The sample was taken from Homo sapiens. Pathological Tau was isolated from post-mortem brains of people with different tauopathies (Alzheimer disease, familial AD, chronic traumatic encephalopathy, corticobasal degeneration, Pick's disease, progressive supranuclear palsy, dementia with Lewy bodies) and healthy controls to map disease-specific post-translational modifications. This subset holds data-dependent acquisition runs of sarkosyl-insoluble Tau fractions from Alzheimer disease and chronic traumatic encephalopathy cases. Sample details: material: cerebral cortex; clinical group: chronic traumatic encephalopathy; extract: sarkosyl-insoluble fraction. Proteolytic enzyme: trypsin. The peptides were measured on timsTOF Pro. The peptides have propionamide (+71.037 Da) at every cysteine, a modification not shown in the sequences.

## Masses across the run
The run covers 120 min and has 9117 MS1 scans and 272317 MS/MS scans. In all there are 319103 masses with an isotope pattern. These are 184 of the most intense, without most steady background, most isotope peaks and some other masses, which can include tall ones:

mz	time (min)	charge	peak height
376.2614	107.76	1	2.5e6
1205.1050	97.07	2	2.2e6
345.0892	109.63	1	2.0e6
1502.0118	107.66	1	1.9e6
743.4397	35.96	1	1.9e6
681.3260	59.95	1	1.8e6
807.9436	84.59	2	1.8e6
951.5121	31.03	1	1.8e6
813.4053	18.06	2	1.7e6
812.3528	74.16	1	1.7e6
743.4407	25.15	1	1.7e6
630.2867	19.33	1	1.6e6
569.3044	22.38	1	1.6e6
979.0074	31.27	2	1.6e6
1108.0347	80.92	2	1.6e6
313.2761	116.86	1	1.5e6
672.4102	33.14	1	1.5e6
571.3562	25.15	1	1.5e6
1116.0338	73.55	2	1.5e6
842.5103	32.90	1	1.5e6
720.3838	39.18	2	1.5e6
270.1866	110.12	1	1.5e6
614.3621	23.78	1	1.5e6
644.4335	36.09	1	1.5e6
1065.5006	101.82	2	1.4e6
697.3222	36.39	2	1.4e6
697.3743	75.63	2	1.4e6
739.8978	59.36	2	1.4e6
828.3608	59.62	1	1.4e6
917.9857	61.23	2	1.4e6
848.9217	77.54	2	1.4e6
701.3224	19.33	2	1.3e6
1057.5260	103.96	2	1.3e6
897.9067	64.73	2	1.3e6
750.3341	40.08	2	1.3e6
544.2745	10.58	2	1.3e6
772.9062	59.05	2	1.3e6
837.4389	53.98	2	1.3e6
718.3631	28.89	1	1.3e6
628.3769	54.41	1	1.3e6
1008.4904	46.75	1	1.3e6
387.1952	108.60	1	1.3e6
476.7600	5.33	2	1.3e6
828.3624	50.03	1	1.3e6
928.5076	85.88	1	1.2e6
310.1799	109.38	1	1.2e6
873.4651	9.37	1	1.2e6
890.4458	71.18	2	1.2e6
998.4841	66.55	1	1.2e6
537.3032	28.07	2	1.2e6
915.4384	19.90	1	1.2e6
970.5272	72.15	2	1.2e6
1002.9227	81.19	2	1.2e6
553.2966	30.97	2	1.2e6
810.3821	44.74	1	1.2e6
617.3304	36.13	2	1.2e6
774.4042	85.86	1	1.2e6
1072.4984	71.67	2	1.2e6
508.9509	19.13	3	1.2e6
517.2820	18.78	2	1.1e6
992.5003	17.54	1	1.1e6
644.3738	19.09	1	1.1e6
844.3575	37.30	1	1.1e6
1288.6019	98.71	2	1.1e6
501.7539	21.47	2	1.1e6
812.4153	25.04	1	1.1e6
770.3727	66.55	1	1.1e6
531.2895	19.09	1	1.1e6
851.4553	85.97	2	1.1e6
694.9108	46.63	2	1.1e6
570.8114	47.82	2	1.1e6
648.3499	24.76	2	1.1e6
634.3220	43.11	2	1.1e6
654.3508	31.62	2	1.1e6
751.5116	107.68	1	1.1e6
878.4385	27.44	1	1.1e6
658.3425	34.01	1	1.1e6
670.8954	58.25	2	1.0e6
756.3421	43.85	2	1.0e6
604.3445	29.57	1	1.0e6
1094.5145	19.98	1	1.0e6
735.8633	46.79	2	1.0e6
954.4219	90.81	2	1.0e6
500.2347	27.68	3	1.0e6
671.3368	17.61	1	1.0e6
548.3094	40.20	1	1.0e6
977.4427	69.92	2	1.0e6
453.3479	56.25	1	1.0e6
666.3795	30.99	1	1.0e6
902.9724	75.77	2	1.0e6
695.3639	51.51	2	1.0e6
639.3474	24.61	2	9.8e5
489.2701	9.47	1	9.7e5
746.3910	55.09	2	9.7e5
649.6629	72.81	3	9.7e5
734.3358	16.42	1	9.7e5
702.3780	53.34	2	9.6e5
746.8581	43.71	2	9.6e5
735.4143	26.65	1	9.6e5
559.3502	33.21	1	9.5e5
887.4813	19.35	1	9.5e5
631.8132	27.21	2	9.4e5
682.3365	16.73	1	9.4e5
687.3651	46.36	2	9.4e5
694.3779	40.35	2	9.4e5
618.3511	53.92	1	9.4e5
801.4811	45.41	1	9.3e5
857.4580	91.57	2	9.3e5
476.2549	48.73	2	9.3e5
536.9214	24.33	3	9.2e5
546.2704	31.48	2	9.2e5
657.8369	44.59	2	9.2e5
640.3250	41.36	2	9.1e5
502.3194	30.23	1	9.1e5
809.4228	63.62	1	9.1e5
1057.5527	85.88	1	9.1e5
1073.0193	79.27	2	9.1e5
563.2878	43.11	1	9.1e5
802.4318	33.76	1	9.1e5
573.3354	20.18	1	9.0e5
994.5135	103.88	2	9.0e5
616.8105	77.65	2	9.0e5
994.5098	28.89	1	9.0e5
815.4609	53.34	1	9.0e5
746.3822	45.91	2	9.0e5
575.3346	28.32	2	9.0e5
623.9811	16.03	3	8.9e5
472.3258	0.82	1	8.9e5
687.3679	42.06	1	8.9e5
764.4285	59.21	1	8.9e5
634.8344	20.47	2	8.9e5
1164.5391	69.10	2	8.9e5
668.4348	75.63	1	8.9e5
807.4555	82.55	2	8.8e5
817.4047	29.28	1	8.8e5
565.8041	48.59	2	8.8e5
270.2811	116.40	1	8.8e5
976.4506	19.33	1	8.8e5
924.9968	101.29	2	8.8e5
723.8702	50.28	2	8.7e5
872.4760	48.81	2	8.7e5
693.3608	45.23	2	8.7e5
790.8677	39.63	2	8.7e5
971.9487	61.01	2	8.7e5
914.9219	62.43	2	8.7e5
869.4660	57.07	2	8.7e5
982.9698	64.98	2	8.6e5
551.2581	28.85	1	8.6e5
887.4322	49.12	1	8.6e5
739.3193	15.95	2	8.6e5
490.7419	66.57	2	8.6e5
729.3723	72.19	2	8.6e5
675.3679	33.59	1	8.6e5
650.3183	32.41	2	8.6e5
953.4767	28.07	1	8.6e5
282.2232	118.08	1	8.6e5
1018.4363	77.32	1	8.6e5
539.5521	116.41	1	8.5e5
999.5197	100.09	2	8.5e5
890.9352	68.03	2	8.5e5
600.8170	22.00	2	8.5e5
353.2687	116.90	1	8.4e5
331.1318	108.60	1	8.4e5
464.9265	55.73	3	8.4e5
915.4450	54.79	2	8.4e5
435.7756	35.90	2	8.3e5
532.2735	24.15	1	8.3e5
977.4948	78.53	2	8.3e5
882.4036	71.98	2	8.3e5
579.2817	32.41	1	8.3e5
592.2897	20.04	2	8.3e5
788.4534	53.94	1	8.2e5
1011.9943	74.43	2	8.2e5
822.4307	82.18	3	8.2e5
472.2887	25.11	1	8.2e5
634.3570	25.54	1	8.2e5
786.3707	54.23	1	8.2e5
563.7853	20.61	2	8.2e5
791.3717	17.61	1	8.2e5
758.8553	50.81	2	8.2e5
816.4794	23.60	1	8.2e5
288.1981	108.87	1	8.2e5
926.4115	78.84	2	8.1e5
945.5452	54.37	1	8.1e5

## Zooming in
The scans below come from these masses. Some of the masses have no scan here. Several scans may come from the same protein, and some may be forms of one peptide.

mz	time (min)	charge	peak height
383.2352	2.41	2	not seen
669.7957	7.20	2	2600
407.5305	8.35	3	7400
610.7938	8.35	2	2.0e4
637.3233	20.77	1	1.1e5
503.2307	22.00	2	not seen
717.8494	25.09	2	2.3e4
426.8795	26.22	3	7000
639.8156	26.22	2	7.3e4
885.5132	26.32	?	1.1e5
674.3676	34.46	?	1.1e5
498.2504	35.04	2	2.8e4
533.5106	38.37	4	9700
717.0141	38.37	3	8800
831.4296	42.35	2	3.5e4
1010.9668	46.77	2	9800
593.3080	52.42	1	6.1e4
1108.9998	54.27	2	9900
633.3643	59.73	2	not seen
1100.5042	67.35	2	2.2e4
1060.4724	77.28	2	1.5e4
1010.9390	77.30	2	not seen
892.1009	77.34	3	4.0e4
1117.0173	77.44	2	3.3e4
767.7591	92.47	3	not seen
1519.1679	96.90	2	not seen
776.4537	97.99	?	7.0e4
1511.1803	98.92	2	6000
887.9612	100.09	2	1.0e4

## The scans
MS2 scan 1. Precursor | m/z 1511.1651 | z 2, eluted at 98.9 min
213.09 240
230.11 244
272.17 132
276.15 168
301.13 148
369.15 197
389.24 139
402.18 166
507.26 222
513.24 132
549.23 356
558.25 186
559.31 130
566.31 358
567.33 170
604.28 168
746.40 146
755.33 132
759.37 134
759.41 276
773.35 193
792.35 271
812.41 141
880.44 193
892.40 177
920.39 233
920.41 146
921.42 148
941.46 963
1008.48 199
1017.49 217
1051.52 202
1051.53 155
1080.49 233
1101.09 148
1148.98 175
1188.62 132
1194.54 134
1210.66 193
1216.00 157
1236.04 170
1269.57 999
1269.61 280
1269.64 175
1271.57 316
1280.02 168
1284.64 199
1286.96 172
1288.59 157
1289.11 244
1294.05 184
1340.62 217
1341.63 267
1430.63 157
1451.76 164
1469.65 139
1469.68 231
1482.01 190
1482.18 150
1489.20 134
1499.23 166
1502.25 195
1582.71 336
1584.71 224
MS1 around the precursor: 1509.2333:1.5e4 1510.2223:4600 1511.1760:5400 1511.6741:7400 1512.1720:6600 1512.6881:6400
Proposed sequence: GFSQEELETCMINQAPGCPDYSILSF
Reliability: highly likely
Lower-ranked matches: n/a
Matched peaks:
ion	m/z
y5	566.31
y8	941.46
y11	1269.57
y12	1340.62
y14	1582.71
b5	549.23
b8	920.39
b4-H2O	402.18
b7-H2O	773.35
a8	892.40
y12 isotope	1341.63

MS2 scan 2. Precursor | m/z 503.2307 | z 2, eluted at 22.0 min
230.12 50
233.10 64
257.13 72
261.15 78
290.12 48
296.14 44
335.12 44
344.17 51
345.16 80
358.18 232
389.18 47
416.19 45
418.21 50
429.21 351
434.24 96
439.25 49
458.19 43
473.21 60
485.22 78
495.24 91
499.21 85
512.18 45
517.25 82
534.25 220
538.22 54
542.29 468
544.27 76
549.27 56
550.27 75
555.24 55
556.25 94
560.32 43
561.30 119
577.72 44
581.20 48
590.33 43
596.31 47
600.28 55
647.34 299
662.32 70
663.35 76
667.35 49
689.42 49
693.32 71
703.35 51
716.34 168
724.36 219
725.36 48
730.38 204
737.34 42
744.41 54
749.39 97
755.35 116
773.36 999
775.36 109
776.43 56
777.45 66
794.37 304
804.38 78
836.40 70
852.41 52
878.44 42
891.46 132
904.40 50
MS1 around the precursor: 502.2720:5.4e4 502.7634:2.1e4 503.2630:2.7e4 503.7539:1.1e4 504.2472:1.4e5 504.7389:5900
Proposed sequence: TMGCLATTH
Reliability: almost certain
Lower-ranked matches: n/a
Matched peaks:
ion	m/z
y2	257.13
y3	358.18
y4	429.21
y5	542.29
y6	716.34
y7	773.36
y8	904.40
b2	233.10
b3	290.12
y7-H2O	755.35
int GCL	345.16
int GCLA	416.19

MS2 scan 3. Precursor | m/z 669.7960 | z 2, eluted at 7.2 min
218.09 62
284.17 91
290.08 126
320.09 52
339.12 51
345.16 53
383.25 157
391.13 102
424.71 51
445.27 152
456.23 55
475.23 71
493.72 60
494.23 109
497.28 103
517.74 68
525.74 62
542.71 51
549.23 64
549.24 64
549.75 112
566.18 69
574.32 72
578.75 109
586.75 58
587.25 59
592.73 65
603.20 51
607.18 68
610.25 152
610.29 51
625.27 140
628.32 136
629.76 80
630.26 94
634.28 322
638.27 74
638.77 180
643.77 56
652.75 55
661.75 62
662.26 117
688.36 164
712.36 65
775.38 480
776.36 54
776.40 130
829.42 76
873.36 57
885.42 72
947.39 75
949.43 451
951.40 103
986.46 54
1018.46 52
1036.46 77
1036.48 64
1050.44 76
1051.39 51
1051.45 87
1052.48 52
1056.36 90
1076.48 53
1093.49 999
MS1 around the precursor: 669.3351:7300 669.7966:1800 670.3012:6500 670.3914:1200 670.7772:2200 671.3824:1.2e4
Proposed sequence: ACGSCSNENALK
Reliability: almost certain
Lower-ranked matches: n/a
Matched peaks:
ion	m/z
y4	445.27
y5	574.32
y6	688.36
y7	775.38
y8	949.43
y8^2	475.23
y9	1036.48
y10	1093.49
y11^2	634.28
y9-H2O	1018.46
y10-NH3	1076.48
y11-H2O^2	625.27
a2	218.09

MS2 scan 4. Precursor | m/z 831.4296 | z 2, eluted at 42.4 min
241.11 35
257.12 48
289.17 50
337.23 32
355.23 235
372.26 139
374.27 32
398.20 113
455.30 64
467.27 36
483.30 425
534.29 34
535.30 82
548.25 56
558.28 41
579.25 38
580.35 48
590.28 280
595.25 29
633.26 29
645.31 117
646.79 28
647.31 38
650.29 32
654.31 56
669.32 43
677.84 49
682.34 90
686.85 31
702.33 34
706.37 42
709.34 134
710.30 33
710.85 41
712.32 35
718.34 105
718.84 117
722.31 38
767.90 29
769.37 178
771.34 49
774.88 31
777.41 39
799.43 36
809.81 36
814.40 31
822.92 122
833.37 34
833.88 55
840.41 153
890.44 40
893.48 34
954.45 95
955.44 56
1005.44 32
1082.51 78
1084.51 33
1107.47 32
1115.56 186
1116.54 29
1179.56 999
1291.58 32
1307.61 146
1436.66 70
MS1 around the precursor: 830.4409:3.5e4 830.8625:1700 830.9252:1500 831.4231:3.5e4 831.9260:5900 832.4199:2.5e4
Proposed sequence: LIQQPQNASM[Oxidation]FVNR
Reliability: almost certain
Lower-ranked matches: n/a
Matched peaks:
ion	m/z
y2	289.17
y4	535.30
y5	682.34
y6	769.37
y7	840.41
y8	954.45
y9	1082.51
y10	1179.56
y10^2	590.28
y11	1307.61
y11^2	654.31
y12^2	718.34
y13^2	774.88
b3	355.23
b4	483.30
b5	580.35
b8	893.48
y10-CH4SO	1115.56
y10-CH4SO^2	558.28
y11-H2O^2	645.31
y12-H2O^2	709.34
b3-H2O	337.23
precursor-NH3^2	822.92
int QQ	257.12
y12^2 isotope	718.84

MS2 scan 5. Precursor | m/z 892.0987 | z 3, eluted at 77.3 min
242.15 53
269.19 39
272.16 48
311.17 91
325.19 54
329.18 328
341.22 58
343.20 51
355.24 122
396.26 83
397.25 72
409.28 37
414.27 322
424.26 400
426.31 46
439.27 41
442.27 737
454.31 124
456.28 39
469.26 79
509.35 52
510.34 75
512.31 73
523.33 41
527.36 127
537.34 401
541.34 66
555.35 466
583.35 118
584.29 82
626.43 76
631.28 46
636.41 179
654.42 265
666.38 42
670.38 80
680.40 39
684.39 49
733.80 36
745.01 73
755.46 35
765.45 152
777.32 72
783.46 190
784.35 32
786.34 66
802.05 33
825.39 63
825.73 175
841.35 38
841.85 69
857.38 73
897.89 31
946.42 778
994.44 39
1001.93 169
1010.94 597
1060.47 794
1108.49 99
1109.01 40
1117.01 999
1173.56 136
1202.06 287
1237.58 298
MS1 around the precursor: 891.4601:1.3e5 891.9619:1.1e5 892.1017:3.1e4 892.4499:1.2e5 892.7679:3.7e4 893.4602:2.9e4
Proposed sequence: TVAGIIVEPIQSEGGDNHASDDFFR
Reliability: almost certain
Lower-ranked matches: n/a
Matched peaks:
ion	m/z
y3	469.26
y4	584.29
y6	786.34
y7	857.38
y8	994.44
y9	1108.49
y13^2	733.80
y14^2	777.32
y15^2	841.35
y16^2	897.89
y17^2	946.42
y18^2	1010.94
y19^2	1060.47
y20^2	1117.01
y21^2	1173.56
y22^2	1202.06
y23^2	1237.58
y23^3	825.39
b3	272.16
b4	329.18
b5	442.27
b6	555.35
b7	654.42
b8	783.46
y18-H2O^2	1001.93
b4-H2O	311.17
b5-H2O	424.26
b6-H2O	537.34
b7-H2O	636.41
b8-H2O	765.45
a5	414.27
a6	527.36
a7	626.43
a8	755.46
int IQ	242.15
int VAGI	341.22
int AGII	355.24
y23^3 isotope	825.73
y15^2 isotope	841.85

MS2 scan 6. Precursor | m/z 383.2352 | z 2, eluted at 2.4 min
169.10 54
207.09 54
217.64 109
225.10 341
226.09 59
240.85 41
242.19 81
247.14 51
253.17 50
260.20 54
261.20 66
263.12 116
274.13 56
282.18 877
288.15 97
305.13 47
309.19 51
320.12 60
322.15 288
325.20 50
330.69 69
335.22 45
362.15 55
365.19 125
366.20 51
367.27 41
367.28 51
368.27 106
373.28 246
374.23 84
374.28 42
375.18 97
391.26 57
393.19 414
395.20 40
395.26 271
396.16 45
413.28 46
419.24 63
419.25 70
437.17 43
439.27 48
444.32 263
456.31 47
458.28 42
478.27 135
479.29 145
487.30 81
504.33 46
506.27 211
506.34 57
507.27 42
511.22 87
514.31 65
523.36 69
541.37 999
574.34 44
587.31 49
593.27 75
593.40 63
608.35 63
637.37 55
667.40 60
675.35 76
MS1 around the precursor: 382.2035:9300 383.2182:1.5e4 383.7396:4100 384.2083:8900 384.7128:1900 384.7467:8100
Proposed sequence: SHPALLK
Reliability: highly likely
Lower-ranked matches: n/a
Matched peaks:
ion	m/z
y2	260.20
y3	373.28
y4	444.32
y5	541.37
b2	225.10
b3	322.15
b4	393.19
b5	506.27
y2-H2O	242.19
b2-H2O	207.09
b4-H2O	375.18
a4	365.19
precursor-H2O^2	374.23
int PA	169.10
int PAL	282.18
int PALL	395.26

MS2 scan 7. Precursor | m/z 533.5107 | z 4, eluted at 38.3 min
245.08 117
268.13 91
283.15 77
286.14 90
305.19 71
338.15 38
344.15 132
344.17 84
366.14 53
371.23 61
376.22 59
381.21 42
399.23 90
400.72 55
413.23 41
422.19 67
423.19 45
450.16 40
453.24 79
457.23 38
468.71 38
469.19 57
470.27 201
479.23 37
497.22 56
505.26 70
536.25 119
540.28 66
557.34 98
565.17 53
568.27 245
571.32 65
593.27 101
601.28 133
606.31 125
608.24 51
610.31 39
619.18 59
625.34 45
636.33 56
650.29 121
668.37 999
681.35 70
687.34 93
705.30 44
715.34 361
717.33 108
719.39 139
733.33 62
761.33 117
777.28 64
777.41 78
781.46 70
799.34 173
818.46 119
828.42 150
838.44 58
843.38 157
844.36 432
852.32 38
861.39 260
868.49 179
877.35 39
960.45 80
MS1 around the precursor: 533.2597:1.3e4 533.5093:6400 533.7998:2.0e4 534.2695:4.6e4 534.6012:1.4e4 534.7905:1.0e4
Proposed sequence: KHGCAFLVDEVQT[Dehydrated]GGGCTGK
Reliability: highly likely
Lower-ranked matches: n/a
Matched peaks:
ion	m/z
y3	305.19
y4	479.23
y5	536.25
y6	593.27
y7	650.29
y8	733.33
y9	861.39
y10	960.45
b4	497.22
b5	568.27
b6	715.34
b7	828.42
y9-H2O	843.38
y9-NH3	844.36
y9-H2O^2	422.19
a6	687.34
int LVDE	457.23

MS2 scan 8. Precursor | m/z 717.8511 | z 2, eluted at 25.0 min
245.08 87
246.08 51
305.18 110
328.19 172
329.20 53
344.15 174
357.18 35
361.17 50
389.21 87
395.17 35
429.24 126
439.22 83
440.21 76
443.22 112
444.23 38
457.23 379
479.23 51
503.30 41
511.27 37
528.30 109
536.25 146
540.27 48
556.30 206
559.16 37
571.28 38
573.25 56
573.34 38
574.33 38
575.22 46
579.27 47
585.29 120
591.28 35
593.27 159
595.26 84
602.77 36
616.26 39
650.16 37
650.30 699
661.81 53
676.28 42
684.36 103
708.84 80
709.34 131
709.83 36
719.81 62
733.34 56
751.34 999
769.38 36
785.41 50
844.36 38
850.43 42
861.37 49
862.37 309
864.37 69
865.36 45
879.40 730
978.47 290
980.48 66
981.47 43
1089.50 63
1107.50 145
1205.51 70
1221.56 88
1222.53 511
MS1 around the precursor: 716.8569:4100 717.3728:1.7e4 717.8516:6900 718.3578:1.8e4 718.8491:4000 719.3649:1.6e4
Compared with scan 7, the neutral mass is about 696.33 Da lighter. The peaks in common include scan 7's y3, y4, y5, y6 and y7.
Proposed sequence: LVDEVQTGGGCTGK
Reliability: almost certain
Lower-ranked matches: n/a
Matched peaks:
ion	m/z
y3	305.18
y4	479.23
y5	536.25
y6	593.27
y7	650.30
y8	751.34
y9	879.40
y9^2	440.21
y10	978.47
y11	1107.50
y12	1222.53
b3	328.19
b4	457.23
b5	556.30
b6	684.36
b7	785.41
y8-H2O	733.34
y9-H2O	861.37
y9-NH3	862.37
y11-H2O	1089.50
y12-NH3	1205.51
y12-H2O^2	602.77
b4-H2O	439.22
a4	429.24
a5	528.30
precursor-H2O^2	708.84
precursor-NH3^2	709.34
int VDE	344.15
int EVQ	357.18
int VDEV	443.22

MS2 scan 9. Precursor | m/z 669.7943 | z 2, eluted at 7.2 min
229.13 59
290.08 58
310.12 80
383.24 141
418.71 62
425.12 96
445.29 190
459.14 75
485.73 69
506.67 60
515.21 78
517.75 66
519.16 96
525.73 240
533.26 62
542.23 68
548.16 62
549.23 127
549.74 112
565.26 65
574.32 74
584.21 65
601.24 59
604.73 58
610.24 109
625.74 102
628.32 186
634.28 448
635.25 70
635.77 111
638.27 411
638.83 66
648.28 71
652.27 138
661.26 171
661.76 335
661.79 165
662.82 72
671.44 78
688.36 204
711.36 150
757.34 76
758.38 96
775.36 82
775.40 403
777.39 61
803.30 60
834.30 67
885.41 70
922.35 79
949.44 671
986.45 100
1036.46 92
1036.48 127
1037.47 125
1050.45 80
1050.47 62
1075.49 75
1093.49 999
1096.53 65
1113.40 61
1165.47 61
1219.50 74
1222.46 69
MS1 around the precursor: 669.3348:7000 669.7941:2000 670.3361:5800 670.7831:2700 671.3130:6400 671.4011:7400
The same precursor as scan 3 and at about the same time. Recurring here: that scan's y5, y6, y7, y8, y9, y10 and y11^2.
Proposed sequence: ACGSCSNENALK
Reliability: almost certain
Lower-ranked matches: n/a
Matched peaks:
ion	m/z
y5	574.32
y6	688.36
y7	775.40
y8	949.44
y9	1036.48
y10	1093.49
y11^2	634.28
y7-NH3	758.38
y10-H2O	1075.49

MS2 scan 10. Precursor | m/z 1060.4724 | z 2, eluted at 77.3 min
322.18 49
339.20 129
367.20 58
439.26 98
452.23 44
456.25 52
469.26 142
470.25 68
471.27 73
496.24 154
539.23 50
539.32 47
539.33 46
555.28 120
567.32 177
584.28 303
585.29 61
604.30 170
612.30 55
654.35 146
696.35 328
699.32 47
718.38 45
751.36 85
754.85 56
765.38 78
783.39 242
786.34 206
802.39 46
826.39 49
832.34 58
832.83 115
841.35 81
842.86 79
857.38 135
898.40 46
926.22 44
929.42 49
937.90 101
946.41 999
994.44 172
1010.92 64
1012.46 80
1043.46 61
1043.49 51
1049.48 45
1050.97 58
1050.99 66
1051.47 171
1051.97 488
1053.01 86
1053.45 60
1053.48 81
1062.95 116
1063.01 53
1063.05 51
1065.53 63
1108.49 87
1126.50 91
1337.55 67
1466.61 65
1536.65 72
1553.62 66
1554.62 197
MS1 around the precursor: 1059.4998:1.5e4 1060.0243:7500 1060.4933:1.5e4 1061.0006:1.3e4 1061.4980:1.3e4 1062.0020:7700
Relative to scan 5, this peptide measures about 554.34 Da lighter. The peaks in common include that scan's y4, y6, y7, y8, y9, y15^2, y17^2 and y18^2.
Proposed sequence: VEPIQSEGGDNHASDDFFR
Reliability: almost certain
Lower-ranked matches: n/a
Matched peaks:
ion	m/z
y2	322.18
y3	469.26
y4	584.28
y5	699.32
y6	786.34
y7	857.38
y8	994.44
y9	1108.49
y12	1337.55
y13	1466.61
y14	1553.62
y15^2	841.35
y17^2	946.41
y18^2	1010.92
b4	439.26
b5	567.32
b6	654.35
b7	783.39
b10	1012.46
b11	1126.50
b15	1536.65
y3-NH3	452.23
y15-H2O^2	832.34
y15-NH3^2	832.83
y17-NH3^2	937.90
b7-H2O	765.38
a5	539.32
precursor-H2O^2	1051.47
precursor-NH3^2	1051.97
int PIQ	339.20
int PIQSE	555.28

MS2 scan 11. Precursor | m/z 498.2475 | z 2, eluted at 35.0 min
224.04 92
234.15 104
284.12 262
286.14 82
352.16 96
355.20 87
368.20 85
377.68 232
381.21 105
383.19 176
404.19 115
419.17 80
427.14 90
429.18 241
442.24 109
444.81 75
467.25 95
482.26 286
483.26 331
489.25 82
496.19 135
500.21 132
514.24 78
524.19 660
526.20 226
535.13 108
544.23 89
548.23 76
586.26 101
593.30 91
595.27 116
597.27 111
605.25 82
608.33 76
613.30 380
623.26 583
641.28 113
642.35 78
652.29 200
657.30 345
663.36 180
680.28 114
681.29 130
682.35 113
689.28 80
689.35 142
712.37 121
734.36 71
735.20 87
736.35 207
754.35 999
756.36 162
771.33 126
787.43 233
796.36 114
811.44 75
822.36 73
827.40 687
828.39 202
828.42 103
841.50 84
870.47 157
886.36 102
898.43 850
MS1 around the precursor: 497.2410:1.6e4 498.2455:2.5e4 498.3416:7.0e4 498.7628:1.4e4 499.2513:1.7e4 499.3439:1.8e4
Proposed sequence: PADVMTFSK
Reliability: almost certain
Lower-ranked matches: n/a
Matched peaks:
ion	m/z
y2	234.15
y3	381.21
y4	482.26
y5	613.30
y6	712.37
y7	827.40
y8	898.43
b3	284.12
b4	383.19
b5	514.24
b6-H2O	597.27
a4	355.20
precursor-H2O^2	489.25
int ADV	286.14

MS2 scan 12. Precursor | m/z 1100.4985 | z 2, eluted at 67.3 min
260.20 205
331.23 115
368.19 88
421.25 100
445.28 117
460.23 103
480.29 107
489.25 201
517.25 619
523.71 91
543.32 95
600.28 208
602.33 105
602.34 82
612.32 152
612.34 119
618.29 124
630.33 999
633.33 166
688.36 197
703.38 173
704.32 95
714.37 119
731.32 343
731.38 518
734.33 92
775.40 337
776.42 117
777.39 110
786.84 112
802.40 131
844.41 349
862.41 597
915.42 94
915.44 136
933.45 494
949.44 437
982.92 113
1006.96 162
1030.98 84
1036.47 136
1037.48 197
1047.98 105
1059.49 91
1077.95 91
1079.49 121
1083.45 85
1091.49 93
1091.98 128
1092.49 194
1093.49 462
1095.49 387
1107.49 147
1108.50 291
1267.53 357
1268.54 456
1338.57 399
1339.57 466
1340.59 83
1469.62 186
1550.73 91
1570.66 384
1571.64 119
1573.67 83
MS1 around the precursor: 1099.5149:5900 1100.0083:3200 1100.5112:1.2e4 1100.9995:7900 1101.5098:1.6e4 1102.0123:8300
Against scan 3, the neutral mass is about 861.40 Da heavier. Shared peaks include that scan's y4, y6, y7, y8, y9 and y10.
Proposed sequence: GMSQLITMACGSCSNENALK
Reliability: almost certain
Lower-ranked matches: n/a
Matched peaks:
ion	m/z
y2	260.20
y3	331.23
y4	445.28
y6	688.36
y7	775.40
y8	949.44
y9	1036.47
y10	1093.49
y11	1267.53
y12	1338.57
y13	1469.62
y14	1570.66
b5	517.25
b6	630.33
b7	731.38
b8	862.41
b9	933.45
b10	1107.49
b6-H2O	612.32
b8-H2O	844.41
b9-H2O	915.44
a5	489.25
a6	602.33
a7	703.38
precursor-H2O^2	1091.49
precursor-NH3^2	1091.98
y11 isotope	1268.54
y12 isotope	1339.57

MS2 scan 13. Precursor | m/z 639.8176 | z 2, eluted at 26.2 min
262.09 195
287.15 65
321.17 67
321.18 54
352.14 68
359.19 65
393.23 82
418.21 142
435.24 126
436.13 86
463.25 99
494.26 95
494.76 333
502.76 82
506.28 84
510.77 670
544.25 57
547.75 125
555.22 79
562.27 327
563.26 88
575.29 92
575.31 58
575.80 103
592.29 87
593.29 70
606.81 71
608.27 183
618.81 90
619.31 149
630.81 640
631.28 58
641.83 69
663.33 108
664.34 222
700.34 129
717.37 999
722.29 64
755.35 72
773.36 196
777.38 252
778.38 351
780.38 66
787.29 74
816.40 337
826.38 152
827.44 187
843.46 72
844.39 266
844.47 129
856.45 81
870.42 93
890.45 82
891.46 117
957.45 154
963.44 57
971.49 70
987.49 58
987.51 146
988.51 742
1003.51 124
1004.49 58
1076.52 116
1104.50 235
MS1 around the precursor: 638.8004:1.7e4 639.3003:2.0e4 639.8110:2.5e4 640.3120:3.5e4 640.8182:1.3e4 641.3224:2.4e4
Proposed sequence: EEFRPNAPYR
Reliability: almost certain
Lower-ranked matches: n/a
Matched peaks:
ion	m/z
y3	435.24
y4	506.28
y6	717.37
y6^2	359.19
y8^2	510.77
y9^2	575.29
b4	562.27
b6	773.36
b7	844.39
b9	1104.50
y3-NH3	418.21
y6-NH3	700.34
y7-NH3	856.45
y8-NH3	1003.51
b4-H2O	544.25
b6-H2O	755.35
b7-H2O	826.38
a7	816.40
a9	1076.52
precursor-H2O^2	630.81

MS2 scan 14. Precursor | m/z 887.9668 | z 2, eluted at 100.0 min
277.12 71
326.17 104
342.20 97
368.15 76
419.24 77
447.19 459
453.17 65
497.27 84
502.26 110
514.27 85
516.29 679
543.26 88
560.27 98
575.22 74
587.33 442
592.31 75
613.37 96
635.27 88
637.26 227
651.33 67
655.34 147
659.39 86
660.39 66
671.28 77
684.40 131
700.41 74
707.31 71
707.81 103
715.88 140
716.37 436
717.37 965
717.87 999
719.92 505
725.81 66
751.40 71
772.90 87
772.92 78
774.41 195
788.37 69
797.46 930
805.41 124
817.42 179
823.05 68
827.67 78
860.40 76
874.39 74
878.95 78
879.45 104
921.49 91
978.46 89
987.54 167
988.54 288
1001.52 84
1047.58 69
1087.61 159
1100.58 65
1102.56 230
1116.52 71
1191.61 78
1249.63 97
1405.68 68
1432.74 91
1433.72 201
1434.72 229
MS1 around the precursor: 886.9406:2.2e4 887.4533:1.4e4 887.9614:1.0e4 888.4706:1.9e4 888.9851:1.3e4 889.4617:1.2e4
Proposed sequence: IDIPSFDW[Trp->Kynurenin]PIAPFPR
Reliability: highly likely
Lower-ranked matches: n/a
Matched peaks:
ion	m/z
y3	419.24
y4	516.29
y5	587.33
y6	700.41
y7	797.46
y8	987.54
y9	1102.56
y10	1249.63
y12	1433.72
y12^2	717.37
b3	342.20
b7	788.37
b8	978.46
b6-H2O	655.34
precursor-H2O^2	878.95
precursor-NH3^2	879.45
int DIP	326.17
int PSFD	447.19
int FDW[Trp->Kynurenin]	453.17
int PSFDW[Trp->Kynurenin]	637.26
y12^2 isotope	717.87
y12 isotope	1434.72

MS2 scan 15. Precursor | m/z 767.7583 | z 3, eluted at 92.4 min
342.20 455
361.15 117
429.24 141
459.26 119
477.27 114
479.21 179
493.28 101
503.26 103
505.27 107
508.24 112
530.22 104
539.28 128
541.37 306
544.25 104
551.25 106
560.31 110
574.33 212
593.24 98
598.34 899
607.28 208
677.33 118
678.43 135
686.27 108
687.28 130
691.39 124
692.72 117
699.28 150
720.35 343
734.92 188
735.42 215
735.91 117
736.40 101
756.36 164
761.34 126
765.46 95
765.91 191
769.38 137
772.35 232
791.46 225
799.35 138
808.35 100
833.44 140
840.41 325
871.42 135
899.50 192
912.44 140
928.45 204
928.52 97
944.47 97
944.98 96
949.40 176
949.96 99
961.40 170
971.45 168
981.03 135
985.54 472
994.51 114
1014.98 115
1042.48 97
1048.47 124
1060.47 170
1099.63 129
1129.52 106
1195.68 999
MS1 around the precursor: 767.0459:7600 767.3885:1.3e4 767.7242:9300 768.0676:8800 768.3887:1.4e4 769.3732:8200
Proposed sequence: LDLYSQISSVPIGYSHPALLK
Reliability: almost certain
Lower-ranked matches: n/a
Matched peaks:
ion	m/z
y5	541.37
y6	678.43
y7	765.46
y8	928.52
y9	985.54
y9^2	493.28
y11	1195.68
y11^2	598.34
y13^2	691.39
y14^2	734.92
y15^2	791.46
b3	342.20
b4	505.27
b6	720.35
b7	833.44
a4	477.27
int DLYS	479.21
y14^2 isotope	735.42

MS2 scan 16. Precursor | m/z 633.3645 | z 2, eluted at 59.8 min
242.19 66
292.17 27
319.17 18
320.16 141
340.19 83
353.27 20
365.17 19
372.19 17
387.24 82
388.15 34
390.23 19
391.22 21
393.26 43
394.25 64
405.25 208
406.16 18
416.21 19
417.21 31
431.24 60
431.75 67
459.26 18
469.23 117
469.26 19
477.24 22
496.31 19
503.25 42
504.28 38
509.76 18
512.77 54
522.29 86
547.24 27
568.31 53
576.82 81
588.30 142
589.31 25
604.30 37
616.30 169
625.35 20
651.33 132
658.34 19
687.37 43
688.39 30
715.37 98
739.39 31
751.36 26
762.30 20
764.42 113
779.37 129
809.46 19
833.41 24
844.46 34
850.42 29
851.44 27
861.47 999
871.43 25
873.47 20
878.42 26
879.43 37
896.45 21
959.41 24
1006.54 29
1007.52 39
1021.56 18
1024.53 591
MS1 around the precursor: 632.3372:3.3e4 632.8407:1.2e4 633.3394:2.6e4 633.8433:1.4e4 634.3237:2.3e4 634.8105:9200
Proposed sequence: LKYPLEEFVK
Reliability: almost certain
Lower-ranked matches: n/a
Matched peaks:
ion	m/z
y3	393.26
y4	522.29
y5	651.33
y6	764.42
y7	861.47
y7^2	431.24
y8	1024.53
y8^2	512.77
y9^2	576.82
b2	242.19
b3	405.25
b7	873.47
y4-H2O	504.28
y8-H2O	1006.54
y8-NH3	1007.52
y9-NH3^2	568.31
b3-H2O	387.24
int PLE	340.19
int EEF-H2O	388.15
int EEF	406.16
int PLEE	469.23
int YPLE	503.25
int PLEEF	616.30
int PLEEFV	715.37

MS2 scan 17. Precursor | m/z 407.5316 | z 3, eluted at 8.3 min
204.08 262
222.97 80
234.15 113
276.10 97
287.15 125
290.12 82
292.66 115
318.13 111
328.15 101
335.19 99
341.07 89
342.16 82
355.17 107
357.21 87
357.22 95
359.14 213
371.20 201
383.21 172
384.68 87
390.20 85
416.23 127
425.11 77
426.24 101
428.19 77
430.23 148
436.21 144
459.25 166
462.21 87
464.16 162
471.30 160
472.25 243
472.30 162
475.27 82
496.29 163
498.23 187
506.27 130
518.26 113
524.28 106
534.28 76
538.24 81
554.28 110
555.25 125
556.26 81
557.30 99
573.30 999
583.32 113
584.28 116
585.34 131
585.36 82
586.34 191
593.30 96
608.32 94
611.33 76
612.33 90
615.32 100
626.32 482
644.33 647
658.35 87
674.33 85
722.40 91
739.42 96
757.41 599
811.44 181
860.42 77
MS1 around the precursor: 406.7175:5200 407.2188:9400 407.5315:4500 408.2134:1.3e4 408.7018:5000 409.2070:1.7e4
Compared with scan 2, the neutral mass is about 215.13 Da heavier. Shared peaks include that scan's b3. Moved by the same mass: that scan's y2 to 472.25 (y4 here), y3 to 573.30 (y5 here), y4 to 644.33 (y6 here), y5 to 757.41 (y7 here).
Proposed sequence: TMGCLATTHSK
Reliability: almost certain
Lower-ranked matches: n/a
Matched peaks:
ion	m/z
y2	234.15
y3	371.20
y4	472.25
y5	573.30
y5^2	287.15
y6	644.33
y7	757.41
b3	290.12
b4	464.16
y6-H2O	626.32
y7-H2O	739.42

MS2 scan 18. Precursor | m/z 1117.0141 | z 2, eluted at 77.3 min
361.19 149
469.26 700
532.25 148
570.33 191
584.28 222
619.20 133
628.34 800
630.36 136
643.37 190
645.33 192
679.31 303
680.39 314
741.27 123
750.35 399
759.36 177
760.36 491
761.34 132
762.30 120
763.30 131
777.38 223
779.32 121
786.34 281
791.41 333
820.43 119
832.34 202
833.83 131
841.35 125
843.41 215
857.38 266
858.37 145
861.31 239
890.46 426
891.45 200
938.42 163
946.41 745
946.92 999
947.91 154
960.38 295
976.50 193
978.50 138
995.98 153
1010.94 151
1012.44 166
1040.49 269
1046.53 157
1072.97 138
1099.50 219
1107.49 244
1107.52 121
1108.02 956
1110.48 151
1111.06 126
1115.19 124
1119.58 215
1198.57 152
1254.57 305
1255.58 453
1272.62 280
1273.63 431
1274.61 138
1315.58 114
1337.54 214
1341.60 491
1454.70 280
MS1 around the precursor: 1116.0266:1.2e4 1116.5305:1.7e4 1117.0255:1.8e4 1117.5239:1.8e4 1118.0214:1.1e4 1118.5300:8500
Compared with scan 10, this peptide measures about 113.08 Da heavier. The peaks in common include that scan's y3, y4, y6, y7, y12, y15^2, y17^2 and y18^2. Moved by the same mass: scan 10's b5 to 680.39 (b6 here).
Proposed sequence: IVEPIQSEGGDNHASDDFFR
Reliability: highly likely
Lower-ranked matches: n/a
Matched peaks:
ion	m/z
y3	469.26
y4	584.28
y6	786.34
y7	857.38
y12	1337.54
y15^2	841.35
y17^2	946.41
y18^2	1010.94
b6	680.39
y15-H2O^2	832.34
b11-H2O	1107.52
b18-NH3^2	947.91
precursor-H2O^2	1108.02
y17^2 isotope	946.92

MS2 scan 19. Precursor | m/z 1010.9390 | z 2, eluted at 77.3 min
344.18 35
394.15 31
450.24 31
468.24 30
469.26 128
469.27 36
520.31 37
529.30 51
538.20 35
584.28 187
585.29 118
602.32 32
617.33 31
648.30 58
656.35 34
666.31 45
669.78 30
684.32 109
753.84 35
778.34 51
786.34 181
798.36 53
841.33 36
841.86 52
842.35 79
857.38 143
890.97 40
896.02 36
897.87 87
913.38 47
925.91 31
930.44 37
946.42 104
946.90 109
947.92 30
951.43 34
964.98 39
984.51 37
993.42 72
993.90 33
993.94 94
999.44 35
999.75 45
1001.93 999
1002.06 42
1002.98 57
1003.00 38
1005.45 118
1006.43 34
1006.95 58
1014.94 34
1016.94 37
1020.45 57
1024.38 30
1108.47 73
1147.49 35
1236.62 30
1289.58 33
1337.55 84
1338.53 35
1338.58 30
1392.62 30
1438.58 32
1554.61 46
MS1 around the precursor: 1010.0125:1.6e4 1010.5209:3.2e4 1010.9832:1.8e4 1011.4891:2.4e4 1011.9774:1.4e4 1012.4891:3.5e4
Compared with scan 10, this peptide measures about 99.07 Da lighter. The peaks in common include scan 10's y3, y4, y6, y7, y9, y12, y15^2 and y17^2. Shifted by that mass: scan 10's b5 to 468.24 (b4 here), b7 to 684.32 (b6 here), b10 to 913.38 (b9 here).
Proposed sequence: EPIQSEGGDNHASDDFFR
Reliability: almost certain
Lower-ranked matches: n/a
Matched peaks:
ion	m/z
y3	469.26
y4	584.28
y6	786.34
y7	857.38
y9	1108.47
y12	1337.55
y15^2	841.33
y16^2	897.87
y17^2	946.42
b4	468.24
b6	684.32
b8	798.36
b9	913.38
b4-H2O	450.24
b6-H2O	666.31
precursor-H2O^2	1001.93

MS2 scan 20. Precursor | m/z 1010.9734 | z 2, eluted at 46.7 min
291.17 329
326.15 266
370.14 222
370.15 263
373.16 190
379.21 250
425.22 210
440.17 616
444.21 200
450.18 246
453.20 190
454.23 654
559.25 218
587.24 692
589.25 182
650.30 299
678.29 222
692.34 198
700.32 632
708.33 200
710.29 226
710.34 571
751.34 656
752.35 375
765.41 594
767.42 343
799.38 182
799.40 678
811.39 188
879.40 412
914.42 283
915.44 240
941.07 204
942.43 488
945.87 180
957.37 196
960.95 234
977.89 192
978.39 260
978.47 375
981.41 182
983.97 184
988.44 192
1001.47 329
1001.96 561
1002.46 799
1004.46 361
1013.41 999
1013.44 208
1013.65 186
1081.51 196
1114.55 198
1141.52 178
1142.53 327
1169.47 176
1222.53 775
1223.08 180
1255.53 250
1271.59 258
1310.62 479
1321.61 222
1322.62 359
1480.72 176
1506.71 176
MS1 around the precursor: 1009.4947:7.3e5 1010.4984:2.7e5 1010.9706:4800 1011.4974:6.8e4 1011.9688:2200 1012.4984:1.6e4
Relative to scan 8, the neutral mass is about 586.24 Da heavier. Recurring here: scan 8's y7, y8, y9, y10 and y12. Shifted by that mass: scan 8's b3 to 914.42 (b8 here), b5 to 1142.53 (b10 here).
Proposed sequence: HGCAFLVDEVQTGGGCTGK
Reliability: almost certain
Lower-ranked matches: n/a
Matched peaks:
ion	m/z
y7	650.30
y8	751.34
y9	879.40
y10	978.47
y12	1222.53
y13	1321.61
y18^2	942.43
b4	440.17
b5	587.24
b6	700.32
b7	799.38
b8	914.42
b10	1142.53
a5	559.25
precursor-H2O^2	1001.96
precursor-NH3^2	1002.46
int GCAF	450.18
y13 isotope	1322.62

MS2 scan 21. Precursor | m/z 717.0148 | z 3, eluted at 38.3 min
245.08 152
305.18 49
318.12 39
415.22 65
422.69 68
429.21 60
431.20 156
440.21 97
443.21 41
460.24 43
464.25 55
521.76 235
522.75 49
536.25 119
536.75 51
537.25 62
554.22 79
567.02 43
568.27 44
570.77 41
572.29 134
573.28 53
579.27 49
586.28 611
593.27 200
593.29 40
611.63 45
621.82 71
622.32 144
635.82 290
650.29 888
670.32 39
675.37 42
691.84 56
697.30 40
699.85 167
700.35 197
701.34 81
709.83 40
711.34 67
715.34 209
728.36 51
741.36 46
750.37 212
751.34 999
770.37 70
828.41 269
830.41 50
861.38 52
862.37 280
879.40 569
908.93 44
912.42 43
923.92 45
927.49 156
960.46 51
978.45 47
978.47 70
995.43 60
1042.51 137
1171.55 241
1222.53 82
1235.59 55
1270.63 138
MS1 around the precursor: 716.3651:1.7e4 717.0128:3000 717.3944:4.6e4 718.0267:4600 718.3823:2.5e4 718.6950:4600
Relative to scan 7, the neutral mass is about 18.01 Da heavier. Shared peaks include that scan's b5, b6, b7, y3, y5, y6 and y7. Moved by the same mass: that scan's y8 to 751.34, y9 to 879.40, y10 to 978.47.
Proposed sequence: KHGCAFLVDEVQTGGGCTGK
Reliability: almost certain
Lower-ranked matches: n/a
Matched peaks:
ion	m/z
y3	305.18
y5	536.25
y6	593.27
y7	650.29
y8	751.34
y9	879.40
y9^2	440.21
y10	978.47
y12	1222.53
b5	568.27
b6	715.34
b7	828.41
b8	927.49
b8^2	464.25
b9	1042.51
b9^2	521.76
b10	1171.55
b10^2	586.28
b11	1270.63
b11^2	635.82
b12^2	699.85
b13^2	750.37
y9-H2O	861.38
y9-NH3	862.37
y9-H2O^2	431.20
y10-H2O	960.46
b13-H2O^2	741.36
b14-NH3^2	770.37
precursor-NH3^3	711.34
int VDEV	443.21
b12^2 isotope	700.35

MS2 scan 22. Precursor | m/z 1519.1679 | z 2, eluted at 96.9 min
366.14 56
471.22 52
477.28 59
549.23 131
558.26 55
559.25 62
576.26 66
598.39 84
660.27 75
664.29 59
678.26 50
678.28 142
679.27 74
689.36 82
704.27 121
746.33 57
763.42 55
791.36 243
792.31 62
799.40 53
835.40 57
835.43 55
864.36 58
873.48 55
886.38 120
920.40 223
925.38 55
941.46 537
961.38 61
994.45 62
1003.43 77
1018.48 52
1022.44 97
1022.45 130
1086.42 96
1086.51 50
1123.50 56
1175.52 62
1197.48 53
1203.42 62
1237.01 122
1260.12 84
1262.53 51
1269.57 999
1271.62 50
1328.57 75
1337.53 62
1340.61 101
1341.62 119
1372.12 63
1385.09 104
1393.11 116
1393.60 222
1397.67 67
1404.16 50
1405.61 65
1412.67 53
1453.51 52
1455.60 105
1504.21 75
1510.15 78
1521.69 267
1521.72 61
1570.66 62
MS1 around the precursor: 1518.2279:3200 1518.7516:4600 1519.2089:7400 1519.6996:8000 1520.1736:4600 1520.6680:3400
Against scan 1, the neutral mass is about 16.01 Da heavier. Recurring here: that scan's b5, b8, y8, y11 and y12.
Proposed sequence: GFSQEELETCM[Oxidation]INQAPGCPDYSILSF
Reliability: highly likely
Lower-ranked matches: n/a
Matched peaks:
ion	m/z
y8	941.46
y11	1269.57
y12	1340.61
b5	549.23
b6	678.28
b7	791.36
b8	920.40
b12	1455.60
b6-H2O	660.27
b9-H2O	1003.43
precursor-H2O^2	1510.15
int PDYSI	576.26
int PGCPDY	704.27
y12 isotope	1341.62

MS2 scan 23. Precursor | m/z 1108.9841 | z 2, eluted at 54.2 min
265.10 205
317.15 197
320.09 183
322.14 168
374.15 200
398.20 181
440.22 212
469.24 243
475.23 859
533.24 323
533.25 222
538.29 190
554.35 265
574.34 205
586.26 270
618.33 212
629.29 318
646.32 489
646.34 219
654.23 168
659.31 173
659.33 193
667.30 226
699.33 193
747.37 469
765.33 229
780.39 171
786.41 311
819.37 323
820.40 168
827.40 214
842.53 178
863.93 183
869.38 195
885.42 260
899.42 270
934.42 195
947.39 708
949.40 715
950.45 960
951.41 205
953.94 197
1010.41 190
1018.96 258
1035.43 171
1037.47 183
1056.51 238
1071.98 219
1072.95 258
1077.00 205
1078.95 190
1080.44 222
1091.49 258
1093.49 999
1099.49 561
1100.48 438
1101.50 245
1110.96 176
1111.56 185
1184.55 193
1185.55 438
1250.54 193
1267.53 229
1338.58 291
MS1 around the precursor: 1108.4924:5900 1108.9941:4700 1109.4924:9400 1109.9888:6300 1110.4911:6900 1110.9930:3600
Proposed sequence: none found

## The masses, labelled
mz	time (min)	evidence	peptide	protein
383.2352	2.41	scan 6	SHPALLK	ABAT
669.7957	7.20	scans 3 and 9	ACGSCSNENALK	ABAT
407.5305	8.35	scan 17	TMGCLATTHSK	ABAT
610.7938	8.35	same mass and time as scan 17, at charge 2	TMGCLATTHSK	ABAT
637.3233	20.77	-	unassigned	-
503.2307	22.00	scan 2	TMGCLATTH	ABAT
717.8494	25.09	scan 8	LVDEVQTGGGCTGK	ABAT
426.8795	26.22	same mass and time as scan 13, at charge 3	EEFRPNAPYR	ABAT
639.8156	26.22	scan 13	EEFRPNAPYR	ABAT
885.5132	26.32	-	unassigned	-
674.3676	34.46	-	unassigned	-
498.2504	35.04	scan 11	PADVMTFSK	ABAT
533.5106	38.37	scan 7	KHGCAFLVDEVQT[Dehydrated]GGGCTGK	ABAT
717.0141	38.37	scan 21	KHGCAFLVDEVQTGGGCTGK	ABAT
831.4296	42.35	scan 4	LIQQPQNASM[Oxidation]FVNR	ABAT
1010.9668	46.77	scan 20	HGCAFLVDEVQTGGGCTGK	ABAT
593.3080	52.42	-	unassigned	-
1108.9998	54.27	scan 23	unassigned	-
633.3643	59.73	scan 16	LKYPLEEFVK	ABAT
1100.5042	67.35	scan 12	GMSQLITMACGSCSNENALK	ABAT
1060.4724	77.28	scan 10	VEPIQSEGGDNHASDDFFR	ABAT
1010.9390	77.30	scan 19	EPIQSEGGDNHASDDFFR	ABAT
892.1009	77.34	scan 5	TVAGIIVEPIQSEGGDNHASDDFFR	ABAT
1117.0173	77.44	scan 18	IVEPIQSEGGDNHASDDFFR	ABAT
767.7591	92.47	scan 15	LDLYSQISSVPIGYSHPALLK	ABAT
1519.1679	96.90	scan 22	GFSQEELETCM[Oxidation]INQAPGCPDYSILSF	ABAT
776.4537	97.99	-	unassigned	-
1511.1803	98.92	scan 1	GFSQEELETCMINQAPGCPDYSILSF	ABAT
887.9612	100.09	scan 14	IDIPSFDW[Trp->Kynurenin]PIAPFPR	ABAT

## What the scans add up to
- Scans 1, 2, 3, 4, 5, 6, 7, 8, 9, 10, 11, 12, 13, 14, 15, 16, 17, 18, 19, 20, 21 and 22: 19 peptides of 4-aminobutyrate aminotransferase, mitochondrial (ABAT, P80404). These scans cover residues 94-128, 154-173, 188-213, 221-231, 236-260, 286-310, 318-337, 349-357 and 368-377 of its 500 residues.